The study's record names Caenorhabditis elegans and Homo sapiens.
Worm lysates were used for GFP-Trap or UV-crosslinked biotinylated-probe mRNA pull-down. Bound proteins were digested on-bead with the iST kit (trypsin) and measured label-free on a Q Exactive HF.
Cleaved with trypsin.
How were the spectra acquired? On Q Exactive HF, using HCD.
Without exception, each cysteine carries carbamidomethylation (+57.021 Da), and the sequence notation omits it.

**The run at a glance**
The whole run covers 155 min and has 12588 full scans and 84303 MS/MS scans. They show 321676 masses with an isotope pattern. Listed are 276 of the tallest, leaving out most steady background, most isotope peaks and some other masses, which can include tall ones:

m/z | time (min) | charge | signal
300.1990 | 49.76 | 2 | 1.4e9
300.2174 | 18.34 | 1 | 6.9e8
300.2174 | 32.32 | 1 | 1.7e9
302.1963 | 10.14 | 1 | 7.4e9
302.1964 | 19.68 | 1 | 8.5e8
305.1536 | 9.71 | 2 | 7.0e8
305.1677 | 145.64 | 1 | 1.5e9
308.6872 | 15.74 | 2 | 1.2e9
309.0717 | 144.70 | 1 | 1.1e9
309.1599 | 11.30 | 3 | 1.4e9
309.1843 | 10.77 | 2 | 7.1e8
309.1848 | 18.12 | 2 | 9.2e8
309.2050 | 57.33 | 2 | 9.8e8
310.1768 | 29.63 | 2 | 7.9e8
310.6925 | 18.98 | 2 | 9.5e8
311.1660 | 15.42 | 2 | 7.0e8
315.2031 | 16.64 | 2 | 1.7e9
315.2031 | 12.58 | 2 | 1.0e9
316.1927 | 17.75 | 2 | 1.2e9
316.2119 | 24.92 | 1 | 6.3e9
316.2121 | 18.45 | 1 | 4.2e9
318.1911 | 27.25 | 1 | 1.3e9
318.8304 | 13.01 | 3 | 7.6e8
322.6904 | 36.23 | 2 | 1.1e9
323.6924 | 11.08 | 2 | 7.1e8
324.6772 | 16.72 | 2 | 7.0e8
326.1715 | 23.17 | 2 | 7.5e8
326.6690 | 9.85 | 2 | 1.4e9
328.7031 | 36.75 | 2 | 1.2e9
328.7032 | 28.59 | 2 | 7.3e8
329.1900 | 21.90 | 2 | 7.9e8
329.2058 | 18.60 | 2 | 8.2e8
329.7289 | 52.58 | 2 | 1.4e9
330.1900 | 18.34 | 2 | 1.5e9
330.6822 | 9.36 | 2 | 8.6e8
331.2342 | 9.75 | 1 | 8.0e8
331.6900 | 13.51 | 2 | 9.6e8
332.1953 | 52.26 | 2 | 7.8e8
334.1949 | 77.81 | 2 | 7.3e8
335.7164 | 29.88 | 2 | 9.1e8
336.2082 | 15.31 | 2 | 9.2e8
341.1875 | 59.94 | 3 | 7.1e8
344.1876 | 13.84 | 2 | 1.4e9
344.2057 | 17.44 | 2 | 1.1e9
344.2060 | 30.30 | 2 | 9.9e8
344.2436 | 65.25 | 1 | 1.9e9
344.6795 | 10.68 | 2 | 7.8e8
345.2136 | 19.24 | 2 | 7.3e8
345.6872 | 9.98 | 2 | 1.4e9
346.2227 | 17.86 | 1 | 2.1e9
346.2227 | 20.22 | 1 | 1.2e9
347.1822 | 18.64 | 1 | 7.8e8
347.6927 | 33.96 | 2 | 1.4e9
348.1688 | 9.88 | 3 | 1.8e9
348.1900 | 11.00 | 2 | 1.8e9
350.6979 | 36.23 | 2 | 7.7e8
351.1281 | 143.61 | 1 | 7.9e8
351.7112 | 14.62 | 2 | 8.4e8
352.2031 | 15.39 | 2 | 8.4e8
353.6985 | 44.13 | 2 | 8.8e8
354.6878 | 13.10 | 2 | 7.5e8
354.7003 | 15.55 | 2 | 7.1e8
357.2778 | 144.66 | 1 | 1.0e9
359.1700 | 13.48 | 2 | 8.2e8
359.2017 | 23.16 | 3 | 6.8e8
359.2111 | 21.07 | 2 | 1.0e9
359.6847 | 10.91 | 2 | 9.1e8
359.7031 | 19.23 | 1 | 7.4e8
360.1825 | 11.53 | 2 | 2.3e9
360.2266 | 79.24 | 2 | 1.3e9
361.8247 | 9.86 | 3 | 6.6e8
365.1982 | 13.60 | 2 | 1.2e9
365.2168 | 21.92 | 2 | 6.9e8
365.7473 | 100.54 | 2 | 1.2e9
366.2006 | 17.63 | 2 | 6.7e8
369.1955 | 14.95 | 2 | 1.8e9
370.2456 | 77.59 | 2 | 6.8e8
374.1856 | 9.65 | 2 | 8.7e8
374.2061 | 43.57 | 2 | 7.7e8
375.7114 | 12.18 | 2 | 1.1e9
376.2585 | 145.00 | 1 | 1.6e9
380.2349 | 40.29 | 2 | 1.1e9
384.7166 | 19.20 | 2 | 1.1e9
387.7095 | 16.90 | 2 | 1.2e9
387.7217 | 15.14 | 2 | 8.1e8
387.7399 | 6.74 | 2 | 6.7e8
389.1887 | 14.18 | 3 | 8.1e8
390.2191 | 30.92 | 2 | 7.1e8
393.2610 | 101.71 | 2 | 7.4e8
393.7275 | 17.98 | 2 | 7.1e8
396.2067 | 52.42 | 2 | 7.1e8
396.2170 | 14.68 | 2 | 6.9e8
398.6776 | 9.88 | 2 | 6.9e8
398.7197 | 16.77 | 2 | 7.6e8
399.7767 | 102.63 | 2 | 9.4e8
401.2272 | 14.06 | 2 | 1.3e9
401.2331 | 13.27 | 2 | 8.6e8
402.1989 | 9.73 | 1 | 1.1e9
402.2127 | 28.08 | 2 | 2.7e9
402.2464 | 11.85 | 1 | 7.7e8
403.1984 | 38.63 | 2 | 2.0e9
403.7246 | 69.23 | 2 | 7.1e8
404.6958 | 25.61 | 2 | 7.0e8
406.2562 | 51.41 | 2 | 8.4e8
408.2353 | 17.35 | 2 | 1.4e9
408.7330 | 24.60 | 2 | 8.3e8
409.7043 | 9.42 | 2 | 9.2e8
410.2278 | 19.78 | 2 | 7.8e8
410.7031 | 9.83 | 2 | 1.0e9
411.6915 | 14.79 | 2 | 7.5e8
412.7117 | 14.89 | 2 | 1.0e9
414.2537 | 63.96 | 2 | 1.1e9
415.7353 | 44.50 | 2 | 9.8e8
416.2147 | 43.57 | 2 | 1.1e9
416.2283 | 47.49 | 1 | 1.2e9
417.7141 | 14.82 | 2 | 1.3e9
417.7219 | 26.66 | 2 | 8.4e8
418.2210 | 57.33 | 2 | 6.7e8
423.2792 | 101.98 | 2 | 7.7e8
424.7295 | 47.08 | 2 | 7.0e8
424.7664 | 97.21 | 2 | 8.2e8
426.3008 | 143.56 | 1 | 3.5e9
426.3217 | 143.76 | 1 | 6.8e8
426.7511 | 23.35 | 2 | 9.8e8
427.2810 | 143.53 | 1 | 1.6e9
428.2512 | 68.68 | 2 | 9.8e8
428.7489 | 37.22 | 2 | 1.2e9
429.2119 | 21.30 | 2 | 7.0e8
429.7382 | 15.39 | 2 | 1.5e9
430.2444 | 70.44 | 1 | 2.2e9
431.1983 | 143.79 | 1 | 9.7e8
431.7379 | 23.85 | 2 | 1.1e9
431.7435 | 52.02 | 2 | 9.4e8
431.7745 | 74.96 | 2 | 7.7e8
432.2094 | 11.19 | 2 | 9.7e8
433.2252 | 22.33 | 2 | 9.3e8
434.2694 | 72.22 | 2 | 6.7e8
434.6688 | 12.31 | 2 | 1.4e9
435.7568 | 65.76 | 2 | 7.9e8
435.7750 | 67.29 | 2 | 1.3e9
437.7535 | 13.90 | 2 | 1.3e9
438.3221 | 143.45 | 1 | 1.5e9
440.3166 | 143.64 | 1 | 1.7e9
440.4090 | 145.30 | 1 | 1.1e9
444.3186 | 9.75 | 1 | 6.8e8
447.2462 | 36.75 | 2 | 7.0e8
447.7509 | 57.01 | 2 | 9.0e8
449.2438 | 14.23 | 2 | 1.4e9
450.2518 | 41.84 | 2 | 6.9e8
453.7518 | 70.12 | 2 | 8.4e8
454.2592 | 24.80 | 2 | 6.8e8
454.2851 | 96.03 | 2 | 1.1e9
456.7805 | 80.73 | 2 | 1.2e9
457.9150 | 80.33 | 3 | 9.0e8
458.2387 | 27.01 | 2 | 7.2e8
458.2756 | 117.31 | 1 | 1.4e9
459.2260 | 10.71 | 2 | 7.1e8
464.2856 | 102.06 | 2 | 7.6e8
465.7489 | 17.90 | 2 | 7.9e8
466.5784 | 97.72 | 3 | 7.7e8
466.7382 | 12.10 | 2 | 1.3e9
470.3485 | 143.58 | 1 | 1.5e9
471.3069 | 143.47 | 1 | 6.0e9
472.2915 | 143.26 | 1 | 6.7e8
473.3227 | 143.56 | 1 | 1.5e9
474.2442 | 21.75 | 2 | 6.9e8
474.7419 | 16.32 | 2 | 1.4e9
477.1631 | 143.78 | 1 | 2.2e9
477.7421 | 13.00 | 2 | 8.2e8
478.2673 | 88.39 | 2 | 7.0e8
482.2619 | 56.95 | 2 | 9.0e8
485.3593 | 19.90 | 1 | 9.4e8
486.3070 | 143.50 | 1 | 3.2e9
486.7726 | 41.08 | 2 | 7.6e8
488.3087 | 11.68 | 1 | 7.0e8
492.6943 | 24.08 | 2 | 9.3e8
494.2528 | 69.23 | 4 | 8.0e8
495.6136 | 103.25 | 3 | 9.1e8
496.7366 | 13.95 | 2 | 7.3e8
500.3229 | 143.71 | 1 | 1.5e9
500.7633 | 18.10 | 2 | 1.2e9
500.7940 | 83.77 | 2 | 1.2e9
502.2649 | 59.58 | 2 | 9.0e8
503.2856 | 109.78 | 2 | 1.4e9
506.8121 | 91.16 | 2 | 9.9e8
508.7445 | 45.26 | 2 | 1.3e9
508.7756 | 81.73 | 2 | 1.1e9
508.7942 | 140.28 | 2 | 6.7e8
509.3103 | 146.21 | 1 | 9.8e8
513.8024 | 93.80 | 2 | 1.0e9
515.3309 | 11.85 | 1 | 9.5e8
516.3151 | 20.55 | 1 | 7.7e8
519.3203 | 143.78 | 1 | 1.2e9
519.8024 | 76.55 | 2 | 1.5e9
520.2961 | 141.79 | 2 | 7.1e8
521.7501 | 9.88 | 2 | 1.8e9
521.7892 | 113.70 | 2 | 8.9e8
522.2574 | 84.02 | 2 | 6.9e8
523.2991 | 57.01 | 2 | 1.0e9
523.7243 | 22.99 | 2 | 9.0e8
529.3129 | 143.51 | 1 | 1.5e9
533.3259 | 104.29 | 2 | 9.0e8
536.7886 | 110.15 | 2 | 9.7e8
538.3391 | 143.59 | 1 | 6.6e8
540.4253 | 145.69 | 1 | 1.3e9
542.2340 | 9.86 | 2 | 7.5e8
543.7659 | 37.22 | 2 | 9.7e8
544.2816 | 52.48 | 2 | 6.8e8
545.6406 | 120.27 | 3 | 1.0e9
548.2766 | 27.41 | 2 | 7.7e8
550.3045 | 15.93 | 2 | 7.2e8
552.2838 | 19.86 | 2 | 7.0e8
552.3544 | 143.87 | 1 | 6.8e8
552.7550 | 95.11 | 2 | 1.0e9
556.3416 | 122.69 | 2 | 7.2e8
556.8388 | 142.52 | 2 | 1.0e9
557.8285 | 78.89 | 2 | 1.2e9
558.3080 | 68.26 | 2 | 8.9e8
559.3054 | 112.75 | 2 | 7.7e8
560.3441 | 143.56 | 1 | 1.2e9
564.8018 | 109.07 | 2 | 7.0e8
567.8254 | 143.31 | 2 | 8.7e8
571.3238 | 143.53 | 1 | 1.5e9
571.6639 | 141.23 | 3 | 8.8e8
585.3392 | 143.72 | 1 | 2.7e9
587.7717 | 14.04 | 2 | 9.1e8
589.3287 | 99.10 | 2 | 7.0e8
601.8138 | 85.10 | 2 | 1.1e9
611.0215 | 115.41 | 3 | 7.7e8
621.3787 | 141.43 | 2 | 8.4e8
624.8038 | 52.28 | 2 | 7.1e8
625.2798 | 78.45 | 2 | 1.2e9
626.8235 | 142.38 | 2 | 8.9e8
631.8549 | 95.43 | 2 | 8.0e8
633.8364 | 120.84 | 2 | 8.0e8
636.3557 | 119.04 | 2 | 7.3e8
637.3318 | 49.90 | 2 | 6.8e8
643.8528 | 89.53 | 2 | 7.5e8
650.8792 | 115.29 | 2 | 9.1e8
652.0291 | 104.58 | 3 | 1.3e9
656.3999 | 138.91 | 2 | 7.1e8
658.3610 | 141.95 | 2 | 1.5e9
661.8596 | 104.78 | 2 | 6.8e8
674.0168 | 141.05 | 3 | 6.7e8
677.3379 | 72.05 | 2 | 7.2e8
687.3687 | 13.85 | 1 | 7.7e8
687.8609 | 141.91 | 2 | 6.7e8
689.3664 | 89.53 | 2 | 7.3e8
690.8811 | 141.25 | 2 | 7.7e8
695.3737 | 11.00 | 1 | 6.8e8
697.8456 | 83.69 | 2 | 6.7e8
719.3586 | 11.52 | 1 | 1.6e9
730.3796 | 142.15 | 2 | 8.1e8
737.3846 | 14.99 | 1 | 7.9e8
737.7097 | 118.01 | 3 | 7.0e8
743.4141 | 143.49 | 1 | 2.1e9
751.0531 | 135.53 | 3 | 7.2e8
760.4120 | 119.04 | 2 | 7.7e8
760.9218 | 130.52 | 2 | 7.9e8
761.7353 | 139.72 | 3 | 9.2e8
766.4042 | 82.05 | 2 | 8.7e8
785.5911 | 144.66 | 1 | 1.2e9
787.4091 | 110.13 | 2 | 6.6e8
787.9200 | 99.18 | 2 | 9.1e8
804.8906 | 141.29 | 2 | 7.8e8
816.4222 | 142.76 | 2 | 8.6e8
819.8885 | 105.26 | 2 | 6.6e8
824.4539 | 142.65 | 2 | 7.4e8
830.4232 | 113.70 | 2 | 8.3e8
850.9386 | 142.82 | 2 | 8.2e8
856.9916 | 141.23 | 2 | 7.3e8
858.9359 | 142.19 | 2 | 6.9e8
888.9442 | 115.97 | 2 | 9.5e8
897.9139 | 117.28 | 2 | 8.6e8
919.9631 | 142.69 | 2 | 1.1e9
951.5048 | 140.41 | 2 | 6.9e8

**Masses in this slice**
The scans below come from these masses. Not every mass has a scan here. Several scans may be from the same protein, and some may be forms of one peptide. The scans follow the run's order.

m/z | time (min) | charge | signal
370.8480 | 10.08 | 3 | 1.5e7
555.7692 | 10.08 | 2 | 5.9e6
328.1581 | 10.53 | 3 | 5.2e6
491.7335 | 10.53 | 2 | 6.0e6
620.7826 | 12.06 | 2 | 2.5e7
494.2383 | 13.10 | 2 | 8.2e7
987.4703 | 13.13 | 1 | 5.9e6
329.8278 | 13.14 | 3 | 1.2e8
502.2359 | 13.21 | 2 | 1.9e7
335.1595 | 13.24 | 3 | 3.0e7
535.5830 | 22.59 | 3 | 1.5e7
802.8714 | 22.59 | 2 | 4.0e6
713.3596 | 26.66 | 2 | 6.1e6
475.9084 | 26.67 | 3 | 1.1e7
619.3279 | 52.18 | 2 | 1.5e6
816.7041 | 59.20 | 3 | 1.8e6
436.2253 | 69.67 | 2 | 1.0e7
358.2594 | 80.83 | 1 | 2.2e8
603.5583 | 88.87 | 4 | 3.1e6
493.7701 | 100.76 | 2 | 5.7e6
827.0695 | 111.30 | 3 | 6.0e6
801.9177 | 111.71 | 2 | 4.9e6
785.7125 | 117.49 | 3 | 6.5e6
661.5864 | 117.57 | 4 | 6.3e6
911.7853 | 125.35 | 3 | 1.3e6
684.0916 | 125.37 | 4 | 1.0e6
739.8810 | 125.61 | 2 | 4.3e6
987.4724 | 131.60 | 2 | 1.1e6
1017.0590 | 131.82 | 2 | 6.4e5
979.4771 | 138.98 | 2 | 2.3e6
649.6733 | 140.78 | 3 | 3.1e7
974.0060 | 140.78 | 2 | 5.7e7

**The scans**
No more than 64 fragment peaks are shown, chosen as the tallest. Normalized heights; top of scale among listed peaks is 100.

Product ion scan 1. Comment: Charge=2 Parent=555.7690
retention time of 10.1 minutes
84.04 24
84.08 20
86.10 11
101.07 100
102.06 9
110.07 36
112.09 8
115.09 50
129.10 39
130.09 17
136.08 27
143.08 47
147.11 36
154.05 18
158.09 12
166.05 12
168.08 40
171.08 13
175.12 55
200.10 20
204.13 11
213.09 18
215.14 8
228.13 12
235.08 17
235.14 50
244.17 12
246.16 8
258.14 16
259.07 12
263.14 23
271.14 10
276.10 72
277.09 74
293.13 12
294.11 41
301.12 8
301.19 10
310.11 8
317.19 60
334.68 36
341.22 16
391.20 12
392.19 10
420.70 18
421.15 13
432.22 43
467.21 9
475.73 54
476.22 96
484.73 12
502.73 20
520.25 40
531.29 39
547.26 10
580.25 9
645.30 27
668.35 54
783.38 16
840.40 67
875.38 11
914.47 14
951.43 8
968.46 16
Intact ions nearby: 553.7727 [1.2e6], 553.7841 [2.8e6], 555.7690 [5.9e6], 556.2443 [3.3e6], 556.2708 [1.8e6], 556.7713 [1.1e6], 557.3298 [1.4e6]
First choice: AAQGDHVDAAR (very high)
Peak assignments:
101.07 imm. Q
476.22 y9-NH3 2+
840.40 y8
317.19 y3
175.12 y1
475.73 y9-H2O 2+
668.35 y6
115.09 a2
143.08 b2
432.22 y4
520.25 y10 2+
531.29 y5
334.68 y6 2+
110.07 imm. H
84.04 imm. Q-NH3
200.10 int AQ
420.70 y8 2+
968.46 y9
783.38 y7
484.73 y9 2+
158.09 y1-NH3
392.19 y7 2+
271.14 b3
547.26 precursor-NH3 2+
580.25 b6
951.43 y9-NH3
246.16 y2
310.11 int GDH
301.12 int QGD
112.09 imm. R-NH3

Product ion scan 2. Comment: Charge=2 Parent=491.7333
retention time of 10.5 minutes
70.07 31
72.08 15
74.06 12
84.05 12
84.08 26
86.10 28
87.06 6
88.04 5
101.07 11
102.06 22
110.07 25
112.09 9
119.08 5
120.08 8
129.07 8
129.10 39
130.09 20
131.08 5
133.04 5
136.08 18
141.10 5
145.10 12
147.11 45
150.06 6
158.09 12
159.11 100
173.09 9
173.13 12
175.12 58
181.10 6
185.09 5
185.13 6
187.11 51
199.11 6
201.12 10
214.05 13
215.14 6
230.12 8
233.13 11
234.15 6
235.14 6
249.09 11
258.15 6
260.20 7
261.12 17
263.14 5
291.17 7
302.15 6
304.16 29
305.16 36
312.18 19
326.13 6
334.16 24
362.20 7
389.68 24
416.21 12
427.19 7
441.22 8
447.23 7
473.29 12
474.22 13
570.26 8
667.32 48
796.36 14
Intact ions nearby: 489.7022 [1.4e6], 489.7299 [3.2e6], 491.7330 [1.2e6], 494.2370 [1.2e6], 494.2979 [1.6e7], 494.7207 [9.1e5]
First choice: SVEPEEHR (very high)
Peak assignments:
159.11 a2
175.12 y1
187.11 b2
667.32 y5
70.07 imm. P
110.07 imm. H
334.16 y5 2+
389.68 y6-H2O 2+
102.06 imm. E
312.18 y2
72.08 imm. V
796.36 y6
84.05 imm. E-H2O
158.09 y1-NH3
112.09 imm. R-NH3
441.22 y3
570.26 y4

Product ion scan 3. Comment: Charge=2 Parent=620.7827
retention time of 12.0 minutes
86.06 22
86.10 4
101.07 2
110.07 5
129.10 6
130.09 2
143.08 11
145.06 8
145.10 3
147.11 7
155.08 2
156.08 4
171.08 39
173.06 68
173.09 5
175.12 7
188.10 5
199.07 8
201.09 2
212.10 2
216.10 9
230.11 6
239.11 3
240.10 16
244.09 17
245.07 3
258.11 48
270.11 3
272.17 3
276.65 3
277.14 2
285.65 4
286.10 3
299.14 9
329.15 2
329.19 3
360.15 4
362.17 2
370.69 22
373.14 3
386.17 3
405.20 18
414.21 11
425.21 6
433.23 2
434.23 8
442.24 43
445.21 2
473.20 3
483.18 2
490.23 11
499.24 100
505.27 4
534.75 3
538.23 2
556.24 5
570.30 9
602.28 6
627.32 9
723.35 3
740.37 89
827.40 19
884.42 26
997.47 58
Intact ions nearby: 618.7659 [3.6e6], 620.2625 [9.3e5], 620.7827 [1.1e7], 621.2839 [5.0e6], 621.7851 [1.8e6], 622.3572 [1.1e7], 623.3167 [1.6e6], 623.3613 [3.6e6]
First choice: DGAP[Oxidation]GSP[Oxidation]GQP[Oxidation]GPR (high)
Peak assignments:
499.24 y10 2+
740.37 y7
173.06 b2
997.47 y10
258.11 int P[Oxidation]GS
442.24 y4
171.08 int P[Oxidation]G
884.42 y9
370.69 y7 2+
827.40 y8
405.20 y8-H2O 2+
244.09 b3
240.10 int P[Oxidation]GS-H2O
414.21 y8 2+
490.23 y10-H2O 2+
143.08 int P[Oxidation]G-CO
627.32 y6
570.30 y5
216.10 a3
299.14 int P[Oxidation]GQ
145.06 a2
175.12 y1
425.21 y4-NH3
556.24 int P[Oxidation]GSP[Oxidation]GQ
173.09 int SP[Oxidation]-CO
386.17 int SP[Oxidation]GQ
534.75 y11 2+
272.17 y2
329.19 y3
723.35 y7-NH3
201.09 int SP[Oxidation]
101.07 imm. Q
362.17 y7-NH3 2+
483.18 b6-H2O
155.08 int GP
329.15 int AP[Oxidation]GS

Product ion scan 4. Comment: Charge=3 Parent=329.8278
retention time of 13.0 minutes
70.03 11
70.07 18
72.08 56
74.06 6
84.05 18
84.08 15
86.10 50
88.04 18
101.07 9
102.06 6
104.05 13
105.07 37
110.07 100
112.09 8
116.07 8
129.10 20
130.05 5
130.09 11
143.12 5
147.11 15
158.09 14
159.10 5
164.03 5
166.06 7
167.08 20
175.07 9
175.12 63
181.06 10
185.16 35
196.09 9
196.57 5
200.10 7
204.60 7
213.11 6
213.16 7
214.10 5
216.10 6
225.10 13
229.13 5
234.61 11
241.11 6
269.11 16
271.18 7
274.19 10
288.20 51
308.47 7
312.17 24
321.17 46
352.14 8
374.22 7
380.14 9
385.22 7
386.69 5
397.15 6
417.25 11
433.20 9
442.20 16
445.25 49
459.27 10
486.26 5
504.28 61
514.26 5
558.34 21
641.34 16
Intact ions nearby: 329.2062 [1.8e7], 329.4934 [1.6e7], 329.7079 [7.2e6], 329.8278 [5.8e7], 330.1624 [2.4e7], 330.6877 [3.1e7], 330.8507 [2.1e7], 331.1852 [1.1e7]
First choice: SQMHSELR (very high)
Peak assignments:
110.07 imm. H
175.12 y1
504.28 y4
288.20 y2
86.10 imm. L/I
321.17 y5 2+
312.17 y5-H2O 2+
84.05 imm. E-H2O
641.34 y5
269.11 int MH
442.20 y7-NH3 2+
158.09 y1-NH3
225.10 int HS
104.05 imm. M
417.25 y3
101.07 imm. Q
112.09 imm. R-NH3
271.18 y2-NH3
216.10 b2
102.06 imm. E
241.11 int MH-CO
486.26 y4-H2O
386.69 y6 2+

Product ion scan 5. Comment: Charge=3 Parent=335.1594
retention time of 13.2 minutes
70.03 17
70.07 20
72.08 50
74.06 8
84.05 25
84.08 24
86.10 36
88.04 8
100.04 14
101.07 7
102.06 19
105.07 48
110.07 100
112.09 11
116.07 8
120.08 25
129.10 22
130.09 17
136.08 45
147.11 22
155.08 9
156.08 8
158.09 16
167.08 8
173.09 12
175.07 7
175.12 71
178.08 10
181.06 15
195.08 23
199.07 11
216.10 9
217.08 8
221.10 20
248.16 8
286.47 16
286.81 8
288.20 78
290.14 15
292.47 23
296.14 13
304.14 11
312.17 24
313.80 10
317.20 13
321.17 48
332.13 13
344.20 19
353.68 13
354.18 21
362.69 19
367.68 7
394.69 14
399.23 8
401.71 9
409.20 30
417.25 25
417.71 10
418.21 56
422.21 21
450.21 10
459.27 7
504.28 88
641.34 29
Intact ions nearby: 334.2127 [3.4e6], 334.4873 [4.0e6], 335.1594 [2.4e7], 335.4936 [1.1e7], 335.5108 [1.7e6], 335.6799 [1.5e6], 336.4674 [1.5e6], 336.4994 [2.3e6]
Compared with scan 4, the neutral mass is about 15.99 Da heavier. Recurring here: that scan's b2, y1, y2, y3, y4, y5 and y5 2+. Moved by the same mass, divided by the ion's charge: that scan's y6 2+ to 394.69.
First choice: SQM[Oxidation]HSELR (very high)
Peak assignments:
110.07 imm. H
504.28 y4
288.20 y2
175.12 y1
321.17 y5 2+
86.10 imm. L/I
641.34 y5
84.05 imm. E-H2O
417.25 y3
312.17 y5-H2O 2+
362.69 y6-CH4SO 2+
102.06 imm. E
158.09 y1-NH3
394.69 y6 2+
112.09 imm. R-NH3
199.07 b2-NH3
450.21 y7-NH3 2+
216.10 b2
399.23 y3-H2O
101.07 imm. Q

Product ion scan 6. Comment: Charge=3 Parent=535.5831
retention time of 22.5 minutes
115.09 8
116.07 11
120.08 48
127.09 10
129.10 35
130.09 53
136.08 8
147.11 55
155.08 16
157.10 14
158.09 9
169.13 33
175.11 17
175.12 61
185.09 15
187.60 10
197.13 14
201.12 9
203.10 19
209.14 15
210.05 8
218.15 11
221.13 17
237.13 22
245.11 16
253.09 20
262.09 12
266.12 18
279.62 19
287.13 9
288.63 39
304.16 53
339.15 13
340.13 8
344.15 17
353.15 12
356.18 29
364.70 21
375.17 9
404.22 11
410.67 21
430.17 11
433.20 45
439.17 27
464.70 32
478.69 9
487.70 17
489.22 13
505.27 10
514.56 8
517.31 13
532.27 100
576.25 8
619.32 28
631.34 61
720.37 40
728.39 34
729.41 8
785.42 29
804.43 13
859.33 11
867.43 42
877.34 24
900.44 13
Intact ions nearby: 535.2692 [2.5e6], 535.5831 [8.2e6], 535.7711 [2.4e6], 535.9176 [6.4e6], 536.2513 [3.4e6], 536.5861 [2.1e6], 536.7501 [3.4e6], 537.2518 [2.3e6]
First choice: HVHDSEDGPVVEER (very high)
Peak assignments:
532.27 y4
631.34 y5
175.12 y1
304.16 y2
433.20 y3
288.63 b5 2+
728.39 y6
169.13 int PV-CO
785.42 y7
356.18 b3-H2O
439.17 b8 2+
877.34 b8
237.13 b2
364.70 y6 2+
410.67 b7 2+
253.09 int HD
279.62 b5-H2O 2+
487.70 b9 2+
344.15 b6-H2O 2+
155.08 int GP
245.11 b4 2+
209.14 a2
197.13 int PV
900.44 y8
489.22 b4
353.15 b6 2+
859.33 b8-H2O
430.17 b8-H2O 2+
127.09 int GP-CO
187.60 b3 2+
158.09 y1-NH3
478.69 b9-H2O 2+
287.13 y2-NH3
340.13 int HDS
576.25 b5

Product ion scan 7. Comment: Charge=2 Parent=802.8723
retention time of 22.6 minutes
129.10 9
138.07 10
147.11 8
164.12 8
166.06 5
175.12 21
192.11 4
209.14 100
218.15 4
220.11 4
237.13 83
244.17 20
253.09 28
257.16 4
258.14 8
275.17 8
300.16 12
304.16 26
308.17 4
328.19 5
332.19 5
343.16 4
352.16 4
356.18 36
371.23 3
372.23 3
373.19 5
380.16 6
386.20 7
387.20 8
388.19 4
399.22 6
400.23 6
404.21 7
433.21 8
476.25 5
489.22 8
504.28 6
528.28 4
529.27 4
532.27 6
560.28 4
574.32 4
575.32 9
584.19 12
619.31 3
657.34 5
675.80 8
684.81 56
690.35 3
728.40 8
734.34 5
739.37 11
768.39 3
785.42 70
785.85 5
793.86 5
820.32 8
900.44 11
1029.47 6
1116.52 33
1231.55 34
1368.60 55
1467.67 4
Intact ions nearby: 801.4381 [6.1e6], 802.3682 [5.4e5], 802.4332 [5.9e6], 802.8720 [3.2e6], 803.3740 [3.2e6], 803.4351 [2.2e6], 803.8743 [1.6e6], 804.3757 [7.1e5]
The same neutral mass as scan 6, at another charge and at about the same time. Recurring here: that scan's b4, y1, y2, y3, y4, y6, y7 and y8.
First choice: HVHDSEDGPVVEER (very high)
Peak assignments:
209.14 a2
237.13 b2
785.42 y7
684.81 y12 2+
1368.60 y12
356.18 b3-H2O
1231.55 y11
1116.52 y10
253.09 int HD
304.16 y2
175.12 y1
900.44 y8
820.32 b7
433.21 y3
489.22 b4
728.40 y6
675.80 y12-H2O 2+
532.27 y4
793.86 precursor-H2O 2+
734.34 y13 2+
328.19 int VVE
1467.67 y13
352.16 int VHD
768.39 y7-NH3

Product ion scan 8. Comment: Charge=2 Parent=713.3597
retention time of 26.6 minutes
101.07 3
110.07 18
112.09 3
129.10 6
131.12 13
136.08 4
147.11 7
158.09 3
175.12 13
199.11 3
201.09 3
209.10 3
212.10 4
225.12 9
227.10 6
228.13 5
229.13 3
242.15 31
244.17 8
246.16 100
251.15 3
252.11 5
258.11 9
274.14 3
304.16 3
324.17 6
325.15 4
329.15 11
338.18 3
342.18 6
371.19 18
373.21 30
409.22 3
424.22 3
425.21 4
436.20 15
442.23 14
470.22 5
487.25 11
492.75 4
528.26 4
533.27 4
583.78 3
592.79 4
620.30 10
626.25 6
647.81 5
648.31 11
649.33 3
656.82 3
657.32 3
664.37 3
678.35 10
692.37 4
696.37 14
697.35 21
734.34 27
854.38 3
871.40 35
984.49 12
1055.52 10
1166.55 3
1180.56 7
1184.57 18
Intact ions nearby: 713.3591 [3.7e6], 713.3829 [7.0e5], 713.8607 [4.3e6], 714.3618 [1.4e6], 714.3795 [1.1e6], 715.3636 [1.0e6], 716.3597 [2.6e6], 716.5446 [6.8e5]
First choice: IQEALHNSTADAR (very high)
Peak assignments:
246.16 y2
871.40 y8
242.15 b2
734.34 y7
110.07 imm. H
371.19 b3
1184.57 y11
436.20 y8 2+
442.23 b4
175.12 y1
984.49 y9
648.31 y12-NH3 2+
329.15 int QEA
620.30 y6
1055.52 y10
258.11 int QE
225.12 b2-NH3
1180.56 b11
647.81 y12-H2O 2+
252.11 int HN
692.37 b6
533.27 y5
528.26 y10 2+
592.79 y11 2+
425.21 b4-NH3
492.75 y9 2+
664.37 a6
251.15 int LH
657.32 y12 2+ M+1
656.82 y12 2+
229.13 y2-NH3
201.09 int EA
101.07 imm. Q
158.09 y1-NH3
583.78 y11-H2O 2+
854.38 y8-NH3
1166.55 y11-H2O
112.09 imm. R-NH3
424.22 b4-H2O

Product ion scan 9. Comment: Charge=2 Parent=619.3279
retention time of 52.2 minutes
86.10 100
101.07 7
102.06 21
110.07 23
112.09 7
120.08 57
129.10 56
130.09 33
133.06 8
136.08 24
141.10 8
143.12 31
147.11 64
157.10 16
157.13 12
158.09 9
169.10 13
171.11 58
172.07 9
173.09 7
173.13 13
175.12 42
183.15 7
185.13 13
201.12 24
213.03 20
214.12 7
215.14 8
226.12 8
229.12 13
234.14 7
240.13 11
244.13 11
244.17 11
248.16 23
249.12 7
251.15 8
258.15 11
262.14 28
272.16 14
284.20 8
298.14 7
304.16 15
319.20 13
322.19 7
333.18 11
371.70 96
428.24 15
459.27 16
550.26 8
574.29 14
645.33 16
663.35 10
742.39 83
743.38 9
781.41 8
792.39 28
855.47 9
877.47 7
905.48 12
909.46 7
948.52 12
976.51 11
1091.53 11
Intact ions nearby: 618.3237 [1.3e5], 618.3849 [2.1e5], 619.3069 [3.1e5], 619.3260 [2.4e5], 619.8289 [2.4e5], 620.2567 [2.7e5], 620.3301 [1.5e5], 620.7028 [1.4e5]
First choice: RYTEIELADK (very high)
Peak assignments:
86.10 imm. L/I
147.11 y1
129.10 y1-H2O
130.09 y1-NH3
262.14 y2
792.39 b6
136.08 imm. Y
102.06 imm. E
645.33 b5-H2O
948.52 a8
905.48 b7
1091.53 b9
976.51 b8
244.13 y2-H2O
333.18 y3
663.35 b5
550.26 b4
112.09 imm. R-NH3
Probable second peptide in the scan: VGGNGADYALATK, charge 2, m/z 618.82; its peaks: b2 157.10, b3 214.12, y2 248.16, y3 319.20, y7 781.41, y9 909.46

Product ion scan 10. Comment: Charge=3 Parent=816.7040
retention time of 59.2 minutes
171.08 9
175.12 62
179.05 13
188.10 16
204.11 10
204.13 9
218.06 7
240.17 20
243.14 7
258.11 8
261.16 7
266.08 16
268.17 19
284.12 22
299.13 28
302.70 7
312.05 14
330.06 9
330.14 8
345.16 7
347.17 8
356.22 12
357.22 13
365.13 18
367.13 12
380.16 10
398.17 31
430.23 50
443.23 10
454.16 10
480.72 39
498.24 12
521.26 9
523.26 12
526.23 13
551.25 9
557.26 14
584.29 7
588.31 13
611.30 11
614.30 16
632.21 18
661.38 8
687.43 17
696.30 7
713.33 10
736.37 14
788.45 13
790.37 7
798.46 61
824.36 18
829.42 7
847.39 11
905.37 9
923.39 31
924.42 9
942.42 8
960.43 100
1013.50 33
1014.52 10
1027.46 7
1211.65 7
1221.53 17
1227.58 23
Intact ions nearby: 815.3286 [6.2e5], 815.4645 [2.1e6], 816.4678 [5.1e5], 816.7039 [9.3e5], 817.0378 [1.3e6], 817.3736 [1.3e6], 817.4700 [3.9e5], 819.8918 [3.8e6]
First choice: GGPGEPGQDGAP[Oxidation]GQPGLP[Oxidation]GSDGTPGEK (very low)
Peak assignments:
960.43 y10
430.23 y4
480.72 y10 2+
398.17 b5
923.39 b11
299.13 int P[Oxidation]GQ
1227.58 y13
284.12 int PGE
268.17 int PGL
1221.53 b14
614.30 y13 2+
557.26 y12-NH3 2+
588.31 y6
847.39 y9
380.16 b5-H2O
905.37 b11-H2O
258.11 int P[Oxidation]GS
942.42 y10-H2O
790.37 y8

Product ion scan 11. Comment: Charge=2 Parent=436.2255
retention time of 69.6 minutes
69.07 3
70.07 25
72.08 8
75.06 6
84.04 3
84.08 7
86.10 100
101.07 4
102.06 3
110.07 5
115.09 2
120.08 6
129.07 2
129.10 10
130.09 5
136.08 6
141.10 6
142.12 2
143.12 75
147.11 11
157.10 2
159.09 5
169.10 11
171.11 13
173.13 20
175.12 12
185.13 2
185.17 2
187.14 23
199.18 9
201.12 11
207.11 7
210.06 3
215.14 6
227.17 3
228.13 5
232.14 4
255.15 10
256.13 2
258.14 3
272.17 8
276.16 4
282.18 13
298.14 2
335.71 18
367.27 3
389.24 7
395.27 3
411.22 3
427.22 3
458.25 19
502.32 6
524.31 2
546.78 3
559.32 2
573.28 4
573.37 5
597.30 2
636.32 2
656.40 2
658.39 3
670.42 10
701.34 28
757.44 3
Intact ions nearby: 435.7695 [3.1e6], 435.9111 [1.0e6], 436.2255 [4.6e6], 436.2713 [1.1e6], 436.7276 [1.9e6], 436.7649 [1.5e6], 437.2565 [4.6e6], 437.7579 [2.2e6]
First choice: GIGADWPR (very high)
Peak assignments:
86.10 imm. L/I
143.12 a2
701.34 y6
70.07 imm. P
458.25 y3
171.11 b2
175.12 y1
255.15 y2-NH3
272.17 y2
159.09 imm. W
228.13 b3
101.07 int GA-CO
573.28 y4
427.22 precursor-H2O 2+
129.07 int GA
Probable second peptide in the scan: ISPALLEK, charge 2, m/z 435.77; its peaks: y1 147.11, b2 201.12, y2 276.16, y3 389.24, y4 502.32, y5 573.37, y6 670.42

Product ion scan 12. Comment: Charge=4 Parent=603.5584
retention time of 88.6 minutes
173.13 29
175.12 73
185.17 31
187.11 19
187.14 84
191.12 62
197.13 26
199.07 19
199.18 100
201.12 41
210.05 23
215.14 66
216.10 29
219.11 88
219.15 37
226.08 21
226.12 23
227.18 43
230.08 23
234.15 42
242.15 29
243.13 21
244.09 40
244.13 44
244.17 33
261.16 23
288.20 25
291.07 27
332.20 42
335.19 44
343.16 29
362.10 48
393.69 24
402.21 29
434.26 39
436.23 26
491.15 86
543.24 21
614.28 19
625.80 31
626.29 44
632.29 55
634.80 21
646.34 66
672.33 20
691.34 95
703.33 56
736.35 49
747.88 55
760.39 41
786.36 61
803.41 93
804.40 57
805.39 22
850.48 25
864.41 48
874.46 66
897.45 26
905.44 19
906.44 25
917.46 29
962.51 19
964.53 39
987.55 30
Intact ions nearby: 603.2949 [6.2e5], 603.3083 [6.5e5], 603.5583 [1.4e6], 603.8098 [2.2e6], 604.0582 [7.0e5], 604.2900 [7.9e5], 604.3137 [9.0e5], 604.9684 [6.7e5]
First choice: KDDTTAATLLLQNEHNPDVTSK (very high)
Peak assignments:
691.34 y12 2+
646.34 y6
786.36 b8-H2O
703.33 b7
632.29 b6
747.88 y13 2+
244.13 b2
626.29 y11-NH3 2+
335.19 y3
234.15 y2
760.39 y7
434.26 y4
625.80 y11-H2O 2+
343.16 b7-H2O 2+
917.46 b9
897.45 y8
393.69 b8-H2O 2+
226.12 b2-H2O
634.80 y11 2+
543.24 b5-H2O
614.28 b6-H2O

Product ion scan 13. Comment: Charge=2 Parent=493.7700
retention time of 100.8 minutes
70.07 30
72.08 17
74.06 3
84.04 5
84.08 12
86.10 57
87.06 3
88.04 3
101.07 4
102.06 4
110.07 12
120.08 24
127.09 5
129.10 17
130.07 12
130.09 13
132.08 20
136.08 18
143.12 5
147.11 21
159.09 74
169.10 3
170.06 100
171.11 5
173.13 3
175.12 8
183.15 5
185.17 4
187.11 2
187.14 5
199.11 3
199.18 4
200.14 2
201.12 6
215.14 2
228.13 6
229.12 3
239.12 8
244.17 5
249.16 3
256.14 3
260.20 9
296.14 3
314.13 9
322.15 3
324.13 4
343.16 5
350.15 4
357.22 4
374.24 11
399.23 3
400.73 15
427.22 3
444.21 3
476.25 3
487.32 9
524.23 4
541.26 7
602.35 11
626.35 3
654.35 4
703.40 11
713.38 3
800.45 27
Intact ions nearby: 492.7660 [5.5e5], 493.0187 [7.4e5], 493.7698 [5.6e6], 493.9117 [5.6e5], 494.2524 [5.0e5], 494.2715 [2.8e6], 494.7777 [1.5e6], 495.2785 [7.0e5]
First choice: WPTDLNLK (very high)
Peak assignments:
159.09 imm. W
86.10 imm. L/I
70.07 imm. P
800.45 y7
147.11 y1
129.10 y1-H2O
400.73 y7 2+
130.09 y1-NH3
84.08 imm. K-NH3
703.40 y6
374.24 y3
602.35 y5
487.32 y4
260.20 y2
314.13 int PTD
541.26 int PTDLN
228.13 int LN
201.12 int DL-CO
171.11 int PT-CO
244.17 y4 2+
343.16 int DLN
357.22 y3-NH3
654.35 int PTDLNL
199.11 int PT
427.22 int PTDL
444.21 int TDLN
88.04 imm. D
74.06 imm. T
256.14 a2
229.12 int DL
87.06 imm. N
200.14 int LN-CO

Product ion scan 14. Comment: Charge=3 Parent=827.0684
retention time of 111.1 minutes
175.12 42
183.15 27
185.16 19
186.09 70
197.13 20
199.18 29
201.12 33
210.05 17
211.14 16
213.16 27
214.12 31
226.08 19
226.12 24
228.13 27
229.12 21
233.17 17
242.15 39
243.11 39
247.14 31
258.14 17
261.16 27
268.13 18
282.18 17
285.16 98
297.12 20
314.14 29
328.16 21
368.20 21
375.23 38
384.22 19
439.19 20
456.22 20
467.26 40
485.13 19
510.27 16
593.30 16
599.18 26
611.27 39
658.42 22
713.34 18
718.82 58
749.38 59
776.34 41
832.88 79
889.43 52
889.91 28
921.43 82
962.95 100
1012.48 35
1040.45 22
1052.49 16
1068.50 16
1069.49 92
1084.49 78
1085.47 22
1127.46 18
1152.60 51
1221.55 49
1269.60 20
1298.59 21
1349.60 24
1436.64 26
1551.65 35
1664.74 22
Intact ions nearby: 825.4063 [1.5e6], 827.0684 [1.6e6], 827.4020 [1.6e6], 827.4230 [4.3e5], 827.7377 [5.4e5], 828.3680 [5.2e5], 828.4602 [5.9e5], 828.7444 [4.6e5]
First choice: AAANQVFLLDSGAHYGDGTTDVTR (very high)
Peak assignments:
962.95 y18 2+
921.43 y9
832.88 y16 2+
1084.49 y10
186.09 int AN
749.38 y7
718.82 y14 2+
889.43 y17 2+
1221.55 y11
175.12 y1
776.34 y15 2+
243.11 int NQ
611.27 y11 2+
375.23 y3
1012.48 y19 2+
1551.65 y15
201.12 int VT
247.14 int VF
214.12 b3
314.14 int ANQ
228.13 int QV
261.16 int FL
1436.64 y14
1349.60 y13
1664.74 y16
328.16 b4
229.12 int LD
439.19 b5-NH3
456.22 b5
233.17 int FL-CO

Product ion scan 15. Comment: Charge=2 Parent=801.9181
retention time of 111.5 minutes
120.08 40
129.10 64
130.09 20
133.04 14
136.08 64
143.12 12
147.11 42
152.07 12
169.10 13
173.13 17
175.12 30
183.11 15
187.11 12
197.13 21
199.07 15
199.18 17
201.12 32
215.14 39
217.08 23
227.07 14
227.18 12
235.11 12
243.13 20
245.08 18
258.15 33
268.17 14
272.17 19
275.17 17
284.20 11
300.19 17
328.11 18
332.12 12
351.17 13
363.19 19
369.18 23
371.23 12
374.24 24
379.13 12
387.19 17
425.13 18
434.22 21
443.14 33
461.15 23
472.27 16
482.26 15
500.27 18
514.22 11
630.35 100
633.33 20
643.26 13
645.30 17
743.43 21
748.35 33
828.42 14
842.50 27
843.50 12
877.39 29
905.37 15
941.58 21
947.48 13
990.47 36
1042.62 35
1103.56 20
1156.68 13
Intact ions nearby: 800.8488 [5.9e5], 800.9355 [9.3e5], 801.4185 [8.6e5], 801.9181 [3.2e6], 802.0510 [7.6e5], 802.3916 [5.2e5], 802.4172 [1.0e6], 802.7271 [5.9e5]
First choice: EISGLLIEN[Deamidated]GSDVGAK (very high)
Peak assignments:
129.10 y1-H2O
147.11 y1
215.14 a2
990.47 y10
258.15 y3-NH3
748.35 y8
201.12 y2-NH3
877.39 y9
374.24 y4
369.18 b4-H2O
130.09 y1-NH3
243.13 b2
633.33 y7
1103.56 y11
500.27 b5
275.17 y3
387.19 b4
472.27 a5
482.26 b5-H2O
371.23 int ISGL
284.20 int GLL

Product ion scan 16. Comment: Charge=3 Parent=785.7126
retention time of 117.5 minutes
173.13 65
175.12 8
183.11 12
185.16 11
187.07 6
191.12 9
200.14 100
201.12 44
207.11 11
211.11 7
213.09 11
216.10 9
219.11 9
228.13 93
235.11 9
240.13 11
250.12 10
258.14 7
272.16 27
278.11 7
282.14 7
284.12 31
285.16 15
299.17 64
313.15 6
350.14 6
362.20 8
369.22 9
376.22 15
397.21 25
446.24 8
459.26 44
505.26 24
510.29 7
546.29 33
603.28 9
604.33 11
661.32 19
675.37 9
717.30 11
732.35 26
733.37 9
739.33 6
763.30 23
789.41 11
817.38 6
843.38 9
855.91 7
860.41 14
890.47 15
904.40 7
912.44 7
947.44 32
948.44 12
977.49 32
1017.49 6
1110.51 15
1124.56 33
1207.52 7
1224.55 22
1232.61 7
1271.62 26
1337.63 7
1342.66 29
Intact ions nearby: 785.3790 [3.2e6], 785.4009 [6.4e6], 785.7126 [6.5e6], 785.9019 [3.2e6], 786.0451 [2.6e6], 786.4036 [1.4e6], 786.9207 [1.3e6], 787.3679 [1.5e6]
First choice: SIAYGEPDALINYSQADSPSQK selected as M+1 (very high)
Peak assignments:
173.13 a2
201.12 b2
459.26 y4
546.29 y5
947.44 y9
284.12 int GEP
272.16 b3
732.35 y7
397.21 int PDAL
1224.55 y11
661.32 y6
1110.51 y10
860.41 y8
183.11 b2-H2O
843.38 y8-NH3
603.28 b6-H2O
362.20 y3
1207.52 y11-NH3
258.14 y2-NH3
904.40 b9
1337.63 y12
510.29 int PDALI
313.15 int PSQ
1017.49 b10
350.14 int YGE

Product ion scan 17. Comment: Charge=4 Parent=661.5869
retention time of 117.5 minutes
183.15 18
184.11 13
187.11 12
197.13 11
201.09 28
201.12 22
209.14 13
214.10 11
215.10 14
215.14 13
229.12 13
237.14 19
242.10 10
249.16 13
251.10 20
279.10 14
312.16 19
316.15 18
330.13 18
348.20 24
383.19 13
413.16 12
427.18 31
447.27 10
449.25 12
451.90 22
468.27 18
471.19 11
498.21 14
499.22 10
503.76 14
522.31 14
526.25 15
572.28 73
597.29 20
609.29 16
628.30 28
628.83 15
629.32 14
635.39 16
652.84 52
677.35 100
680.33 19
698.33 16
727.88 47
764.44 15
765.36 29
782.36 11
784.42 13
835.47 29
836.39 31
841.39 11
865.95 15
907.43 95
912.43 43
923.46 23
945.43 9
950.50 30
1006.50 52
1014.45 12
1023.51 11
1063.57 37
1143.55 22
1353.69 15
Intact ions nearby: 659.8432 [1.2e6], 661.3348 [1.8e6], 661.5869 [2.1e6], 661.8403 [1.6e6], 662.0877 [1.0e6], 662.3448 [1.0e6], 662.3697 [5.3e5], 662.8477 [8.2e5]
First choice: APVDDVTVDYLTPLHVAAHCGHVR selected as M+1 (very high)
Peak assignments:
677.35 y12 2+
907.43 y8
572.28 y10 2+
1006.50 y9
727.88 y13 2+
912.43 b9
836.39 y7
427.18 int PVDD
765.36 y6
628.30 y5
348.20 int PLH
923.46 y16 2+
1143.55 y10
451.90 y12 3+
201.12 int VT
251.10 int DY-CO
597.29 b6
680.33 b7-H2O
312.16 int PVD
237.14 int HV
330.13 int VDD
316.15 int DVT
468.27 y4
698.33 b7
865.95 y15 2+
628.83 y11 2+
526.25 int PVDDV
1353.69 y12
215.10 int VD
498.21 b5
503.76 y9 2+
279.10 int DY
209.14 int HV-CO
383.19 b4
784.42 y14 2+
215.14 int LT
187.11 int VD-CO
449.25 int TPLH
197.13 int PV
1023.51 y18 2+
447.27 int PLHV

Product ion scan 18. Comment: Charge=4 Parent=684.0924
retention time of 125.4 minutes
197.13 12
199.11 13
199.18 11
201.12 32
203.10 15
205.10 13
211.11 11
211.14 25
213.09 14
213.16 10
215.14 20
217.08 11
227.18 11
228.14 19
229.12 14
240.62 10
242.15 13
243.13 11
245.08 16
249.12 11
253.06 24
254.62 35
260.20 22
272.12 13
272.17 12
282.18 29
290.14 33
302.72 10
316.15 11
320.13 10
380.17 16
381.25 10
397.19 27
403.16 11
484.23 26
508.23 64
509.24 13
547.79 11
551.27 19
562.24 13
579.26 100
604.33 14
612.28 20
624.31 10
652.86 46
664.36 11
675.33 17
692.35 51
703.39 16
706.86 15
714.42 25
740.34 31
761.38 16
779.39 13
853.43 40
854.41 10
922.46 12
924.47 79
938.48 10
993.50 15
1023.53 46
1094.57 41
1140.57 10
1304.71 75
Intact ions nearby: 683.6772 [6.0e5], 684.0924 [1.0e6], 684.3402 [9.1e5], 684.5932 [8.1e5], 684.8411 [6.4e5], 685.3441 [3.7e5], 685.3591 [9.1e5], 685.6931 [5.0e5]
First choice: HGANQALSTEDGFTPLAVALQQGHDR (very high)
Peak assignments:
579.26 b6
924.47 y8
1304.71 y12
508.23 b5
692.35 b7
1023.53 y9
652.86 y12 2+
1094.57 y10
853.43 y7
254.62 b5 2+
290.14 b6 2+
201.12 int LS
740.34 y6
282.18 int PLA
484.23 y4
211.14 int PL
612.28 y5
551.27 a6
675.33 b7-NH3
380.17 b4
761.38 b8-H2O
245.08 int ED
703.39 y13 2+
604.33 y11 2+
779.39 b8
242.15 int LQ
562.24 b6-NH3
205.10 int GF
199.11 int TP
217.08 int ED-CO
664.36 a7
249.12 int FT
547.79 y10 2+
320.13 int DGF
381.25 int PLAV

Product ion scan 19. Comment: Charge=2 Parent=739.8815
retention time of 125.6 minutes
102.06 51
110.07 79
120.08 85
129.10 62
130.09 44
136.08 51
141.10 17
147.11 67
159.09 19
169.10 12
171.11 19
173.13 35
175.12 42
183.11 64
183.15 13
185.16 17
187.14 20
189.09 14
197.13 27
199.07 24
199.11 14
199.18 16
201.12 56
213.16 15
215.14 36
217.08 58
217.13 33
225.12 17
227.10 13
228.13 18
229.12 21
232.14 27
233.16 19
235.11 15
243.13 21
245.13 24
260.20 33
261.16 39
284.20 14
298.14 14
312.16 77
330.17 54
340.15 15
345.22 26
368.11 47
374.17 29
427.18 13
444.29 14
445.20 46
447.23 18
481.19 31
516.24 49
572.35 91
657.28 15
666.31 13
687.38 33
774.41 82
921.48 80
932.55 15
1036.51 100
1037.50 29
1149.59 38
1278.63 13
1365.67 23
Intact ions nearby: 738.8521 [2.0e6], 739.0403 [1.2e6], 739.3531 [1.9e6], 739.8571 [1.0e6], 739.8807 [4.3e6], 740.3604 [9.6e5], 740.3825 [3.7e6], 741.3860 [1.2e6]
First choice: ISELDFSDGAVLGR (very high)
Peak assignments:
1036.51 y10
572.35 y6
120.08 imm. F
774.41 y8
921.48 y9
312.16 b3-H2O
183.11 b2-H2O
217.08 int SE
201.12 b2
330.17 b3
102.06 imm. E
175.12 y1
1149.59 y11
215.14 int EL-CO
173.13 a2
687.38 y7
232.14 y2
345.22 y3
199.07 int SE-H2O
1365.67 y13
229.12 int LD
243.13 int EL
171.11 int AV
228.13 int GAV
225.12 int EL-H2O
185.16 int VL-CO
213.16 int VL
235.11 int FS
189.09 int SE-CO
444.29 y4
284.20 int AVL
1278.63 y12

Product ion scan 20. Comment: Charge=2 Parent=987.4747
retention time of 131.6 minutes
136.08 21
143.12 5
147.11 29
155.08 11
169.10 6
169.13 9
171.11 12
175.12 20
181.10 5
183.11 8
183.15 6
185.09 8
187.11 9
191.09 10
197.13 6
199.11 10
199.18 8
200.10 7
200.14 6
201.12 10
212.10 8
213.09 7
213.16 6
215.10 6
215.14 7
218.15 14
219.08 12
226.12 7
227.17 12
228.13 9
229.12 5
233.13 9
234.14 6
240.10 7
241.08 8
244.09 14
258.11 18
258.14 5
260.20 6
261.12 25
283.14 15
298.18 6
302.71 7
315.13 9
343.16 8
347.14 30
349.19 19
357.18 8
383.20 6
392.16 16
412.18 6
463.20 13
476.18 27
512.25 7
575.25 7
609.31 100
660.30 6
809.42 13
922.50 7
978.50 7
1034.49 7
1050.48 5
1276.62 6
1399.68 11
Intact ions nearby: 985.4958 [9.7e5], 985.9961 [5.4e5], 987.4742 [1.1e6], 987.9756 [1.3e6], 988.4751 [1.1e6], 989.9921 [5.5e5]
First choice: M[Oxidation]AQEVYNEAISIPYMAK (very high)
Peak assignments:
609.31 y5
347.14 b3
147.11 y1
476.18 b4
261.12 int PY
136.08 imm. Y
349.19 y3
258.11 int QE
392.16 int PYM
283.14 b3-CH4SO
218.15 y2
244.09 int NE
463.20 int PYMA
809.42 y7
219.08 b2
1399.68 y12
155.08 b2-CH4SO
201.12 y2-NH3
191.09 a2
315.13 int NEA
233.13 int PY-CO
357.18 int QEV
512.25 y4
200.10 int AQ
240.10 int QE-H2O
575.25 b5
922.50 y8
412.18 b4-CH4SO
200.14 y2-H2O
298.18 int SIP
229.12 int EV

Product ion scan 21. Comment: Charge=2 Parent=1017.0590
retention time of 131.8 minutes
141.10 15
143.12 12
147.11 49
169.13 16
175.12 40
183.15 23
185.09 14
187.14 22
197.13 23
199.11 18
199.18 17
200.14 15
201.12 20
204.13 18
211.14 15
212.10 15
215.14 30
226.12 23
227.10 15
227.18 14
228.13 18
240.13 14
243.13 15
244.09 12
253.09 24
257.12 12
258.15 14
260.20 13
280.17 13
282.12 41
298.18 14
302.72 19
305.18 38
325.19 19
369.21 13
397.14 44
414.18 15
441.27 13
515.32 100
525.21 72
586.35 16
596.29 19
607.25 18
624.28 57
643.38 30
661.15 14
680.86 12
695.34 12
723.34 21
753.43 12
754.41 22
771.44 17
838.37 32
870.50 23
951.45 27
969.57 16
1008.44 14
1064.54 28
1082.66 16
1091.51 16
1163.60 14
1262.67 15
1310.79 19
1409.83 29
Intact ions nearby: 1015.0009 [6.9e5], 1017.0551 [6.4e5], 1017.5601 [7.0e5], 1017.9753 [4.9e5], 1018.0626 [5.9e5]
First choice: SGHDQVVDLLVVQGAPISAK (very high)
Peak assignments:
515.32 y5
525.21 b5
624.28 b6
147.11 y1
397.14 b4
282.12 b3
305.18 y3
838.37 b8
643.38 y7
1409.83 y14
1064.54 b10
951.45 b9
253.09 int HD
870.50 y9
183.15 int PI-CO
226.12 int GAP
754.41 y8-NH3
723.34 b7
201.12 y2-NH3
1310.79 y13
607.25 b6-NH3
228.13 int QV
199.18 int LL-CO
771.44 y8
1082.66 y11
969.57 y10
586.35 y6
211.14 int PI
1262.67 b12
200.14 y2-H2O
227.18 int LL
1163.60 b11
298.18 int PIS
369.21 int APIS
280.17 int PIS-H2O
441.27 int VDLL
244.09 int DQ
257.12 int QGA
695.34 a7
753.43 y8-H2O

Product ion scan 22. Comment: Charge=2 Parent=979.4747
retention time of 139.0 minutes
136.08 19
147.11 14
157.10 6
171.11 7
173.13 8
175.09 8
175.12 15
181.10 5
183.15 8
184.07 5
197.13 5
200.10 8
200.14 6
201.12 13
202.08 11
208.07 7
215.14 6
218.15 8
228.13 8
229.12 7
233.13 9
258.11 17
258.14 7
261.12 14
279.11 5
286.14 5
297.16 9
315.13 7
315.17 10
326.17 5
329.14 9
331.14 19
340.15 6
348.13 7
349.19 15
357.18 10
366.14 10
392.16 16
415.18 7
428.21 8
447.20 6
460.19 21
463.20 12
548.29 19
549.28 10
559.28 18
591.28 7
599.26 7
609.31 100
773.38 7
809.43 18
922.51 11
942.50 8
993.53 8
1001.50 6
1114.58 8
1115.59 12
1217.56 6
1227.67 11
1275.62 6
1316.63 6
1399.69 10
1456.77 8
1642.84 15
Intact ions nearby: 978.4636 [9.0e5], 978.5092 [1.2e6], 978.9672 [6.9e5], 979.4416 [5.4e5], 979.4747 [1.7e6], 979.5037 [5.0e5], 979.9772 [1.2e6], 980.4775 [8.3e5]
Relative to scan 20, this peptide measures about 16.00 Da lighter. Recurring here: scan 20's y1, y2, y3, y5, y7, y8 and y12. Shifted by that mass: scan 20's b3 to 331.14, b4 to 460.19.
First choice: MAQEVYNEAISIPYMAK (very high)
Peak assignments:
609.31 y5
460.19 b4
136.08 imm. Y
331.14 b3
809.43 y7
392.16 int PYM
349.19 y3
147.11 y1
201.12 y2-NH3
463.20 int PYMA
922.51 y8
1399.69 y12
357.18 int QEV
329.14 int AQE
993.53 y9
218.15 y2
428.21 int AQEV
175.09 a2
315.13 int NEA
200.14 y2-H2O

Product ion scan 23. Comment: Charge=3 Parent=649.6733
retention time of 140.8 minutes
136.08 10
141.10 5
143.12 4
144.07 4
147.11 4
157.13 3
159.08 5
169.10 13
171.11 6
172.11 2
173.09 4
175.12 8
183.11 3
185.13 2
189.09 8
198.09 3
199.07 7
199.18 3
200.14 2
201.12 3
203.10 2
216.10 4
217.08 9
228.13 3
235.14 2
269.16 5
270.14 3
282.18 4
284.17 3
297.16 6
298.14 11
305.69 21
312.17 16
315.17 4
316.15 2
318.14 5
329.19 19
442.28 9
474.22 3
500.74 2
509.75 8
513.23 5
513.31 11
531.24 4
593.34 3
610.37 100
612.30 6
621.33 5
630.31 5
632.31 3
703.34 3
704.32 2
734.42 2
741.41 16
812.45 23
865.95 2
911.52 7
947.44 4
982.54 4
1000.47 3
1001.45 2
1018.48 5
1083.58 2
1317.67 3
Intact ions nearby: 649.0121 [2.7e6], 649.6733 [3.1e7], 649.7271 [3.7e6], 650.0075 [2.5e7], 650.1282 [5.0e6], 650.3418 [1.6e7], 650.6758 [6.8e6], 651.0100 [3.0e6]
First choice: DTVNTVYATAVAMPALPGR (very high)
Peak assignments:
610.37 y6
812.45 y8
305.69 y6 2+
329.19 y3
741.41 y7
312.17 y3-NH3
169.10 int PA
513.31 y5
298.14 b3-H2O
136.08 imm. Y
217.08 b2
442.28 y4
175.12 y1
189.09 a2
199.07 b2-H2O
911.52 y9
612.30 b6-H2O
297.16 int TVN-H2O
171.11 int AV
141.10 int PA-CO
513.23 b5-H2O
1018.48 b10-H2O
630.31 b6
282.18 int PAL
216.10 int NT
143.12 int AV-CO
947.44 b9-H2O
315.17 int TVN
173.09 int AT
531.24 b5
982.54 y10
593.34 y6-NH3
198.09 int NT-H2O
201.12 int TV
157.13 int AL-CO
183.11 int TV-H2O
1083.58 y11
316.15 b3
185.13 int AL

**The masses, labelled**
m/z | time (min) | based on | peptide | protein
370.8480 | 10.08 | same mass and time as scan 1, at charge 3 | AAQGDHVDAAR | unc-44
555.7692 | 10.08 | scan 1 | AAQGDHVDAAR | unc-44
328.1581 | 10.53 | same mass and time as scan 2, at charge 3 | SVEPEEHR | unc-44
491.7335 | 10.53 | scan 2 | SVEPEEHR | unc-44
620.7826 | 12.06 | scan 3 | DGAP[Oxidation]GSP[Oxidation]GQP[Oxidation]GPR | col-122
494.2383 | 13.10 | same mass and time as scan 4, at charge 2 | SQMHSELR | col-122
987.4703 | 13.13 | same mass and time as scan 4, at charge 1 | SQMHSELR | col-122
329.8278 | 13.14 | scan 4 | SQMHSELR | col-122
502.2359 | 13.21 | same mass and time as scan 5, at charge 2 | SQM[Oxidation]HSELR | col-122
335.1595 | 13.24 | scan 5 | SQM[Oxidation]HSELR | col-122
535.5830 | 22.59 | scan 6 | HVHDSEDGPVVEER | unc-44
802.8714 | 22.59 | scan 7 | HVHDSEDGPVVEER | unc-44
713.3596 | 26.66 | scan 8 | IQEALHNSTADAR | trip-4
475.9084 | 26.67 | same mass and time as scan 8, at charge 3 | IQEALHNSTADAR | trip-4
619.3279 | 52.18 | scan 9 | RYTEIELADK | app-1
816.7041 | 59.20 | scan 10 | GGPGEPGQDGAP[Oxidation]GQPGLP[Oxidation]GSDGTPGEK (only a guess) | col-122, if the peptide is right
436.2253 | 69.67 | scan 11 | GIGADWPR | unc-44
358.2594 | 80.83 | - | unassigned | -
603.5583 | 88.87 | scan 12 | KDDTTAATLLLQNEHNPDVTSK | unc-44
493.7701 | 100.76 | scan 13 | WPTDLNLK | trip-4
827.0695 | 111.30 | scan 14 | AAANQVFLLDSGAHYGDGTTDVTR | app-1
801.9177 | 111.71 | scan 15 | EISGLLIEN[Deamidated]GSDVGAK | unc-44
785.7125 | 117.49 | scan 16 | SIAYGEPDALINYSQADSPSQK selected as M+1 | unc-44
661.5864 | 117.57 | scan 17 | APVDDVTVDYLTPLHVAAHCGHVR selected as M+1 | unc-44
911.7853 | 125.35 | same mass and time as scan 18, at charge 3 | HGANQALSTEDGFTPLAVALQQGHDR | unc-44
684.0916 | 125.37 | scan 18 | HGANQALSTEDGFTPLAVALQQGHDR | unc-44
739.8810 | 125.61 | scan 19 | ISELDFSDGAVLGR | trip-4
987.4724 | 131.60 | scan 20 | M[Oxidation]AQEVYNEAISIPYMAK | unc-44
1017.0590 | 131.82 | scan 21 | SGHDQVVDLLVVQGAPISAK | unc-44
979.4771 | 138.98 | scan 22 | MAQEVYNEAISIPYMAK | unc-44
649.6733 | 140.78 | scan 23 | DTVNTVYATAVAMPALPGR | col-122
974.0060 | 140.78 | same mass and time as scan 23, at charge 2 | DTVNTVYATAVAMPALPGR | col-122

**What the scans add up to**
- Scans 1, 2, 6, 7, 11, 12, 15, 16, 17, 18, 20, 21 and 22: 11 peptides of AO13 ankyrin (unc-44, Q17343). These scans cover residues 154-179, 204-225, 303-322, 333-343, 350-373, 670-685, 1326-1342, 1513-1520, 1579-1600, 1682-1695 and 1797-1804 of its 6994 residues.
- Scans 3, 4, 5 and 23: 3 peptides of Nematode cuticle collagen N-terminal domain-containing protein (col-122, Q22183). These scans cover residues 43-50, 54-72 and 240-252 of its 300 residues. Scan 10 may belong here too.
- Scans 8, 13 and 19: 3 peptides of ASC-1 (trip-4, G5EDK1). These scans cover residues 223-235, 307-314 and 345-358 of its 425 residues.
- Scans 9 and 14: 2 peptides of Xaa-Pro aminopeptidase app-1 (app-1, O44750). These scans cover residues 353-362 and 404-427 of its 616 residues.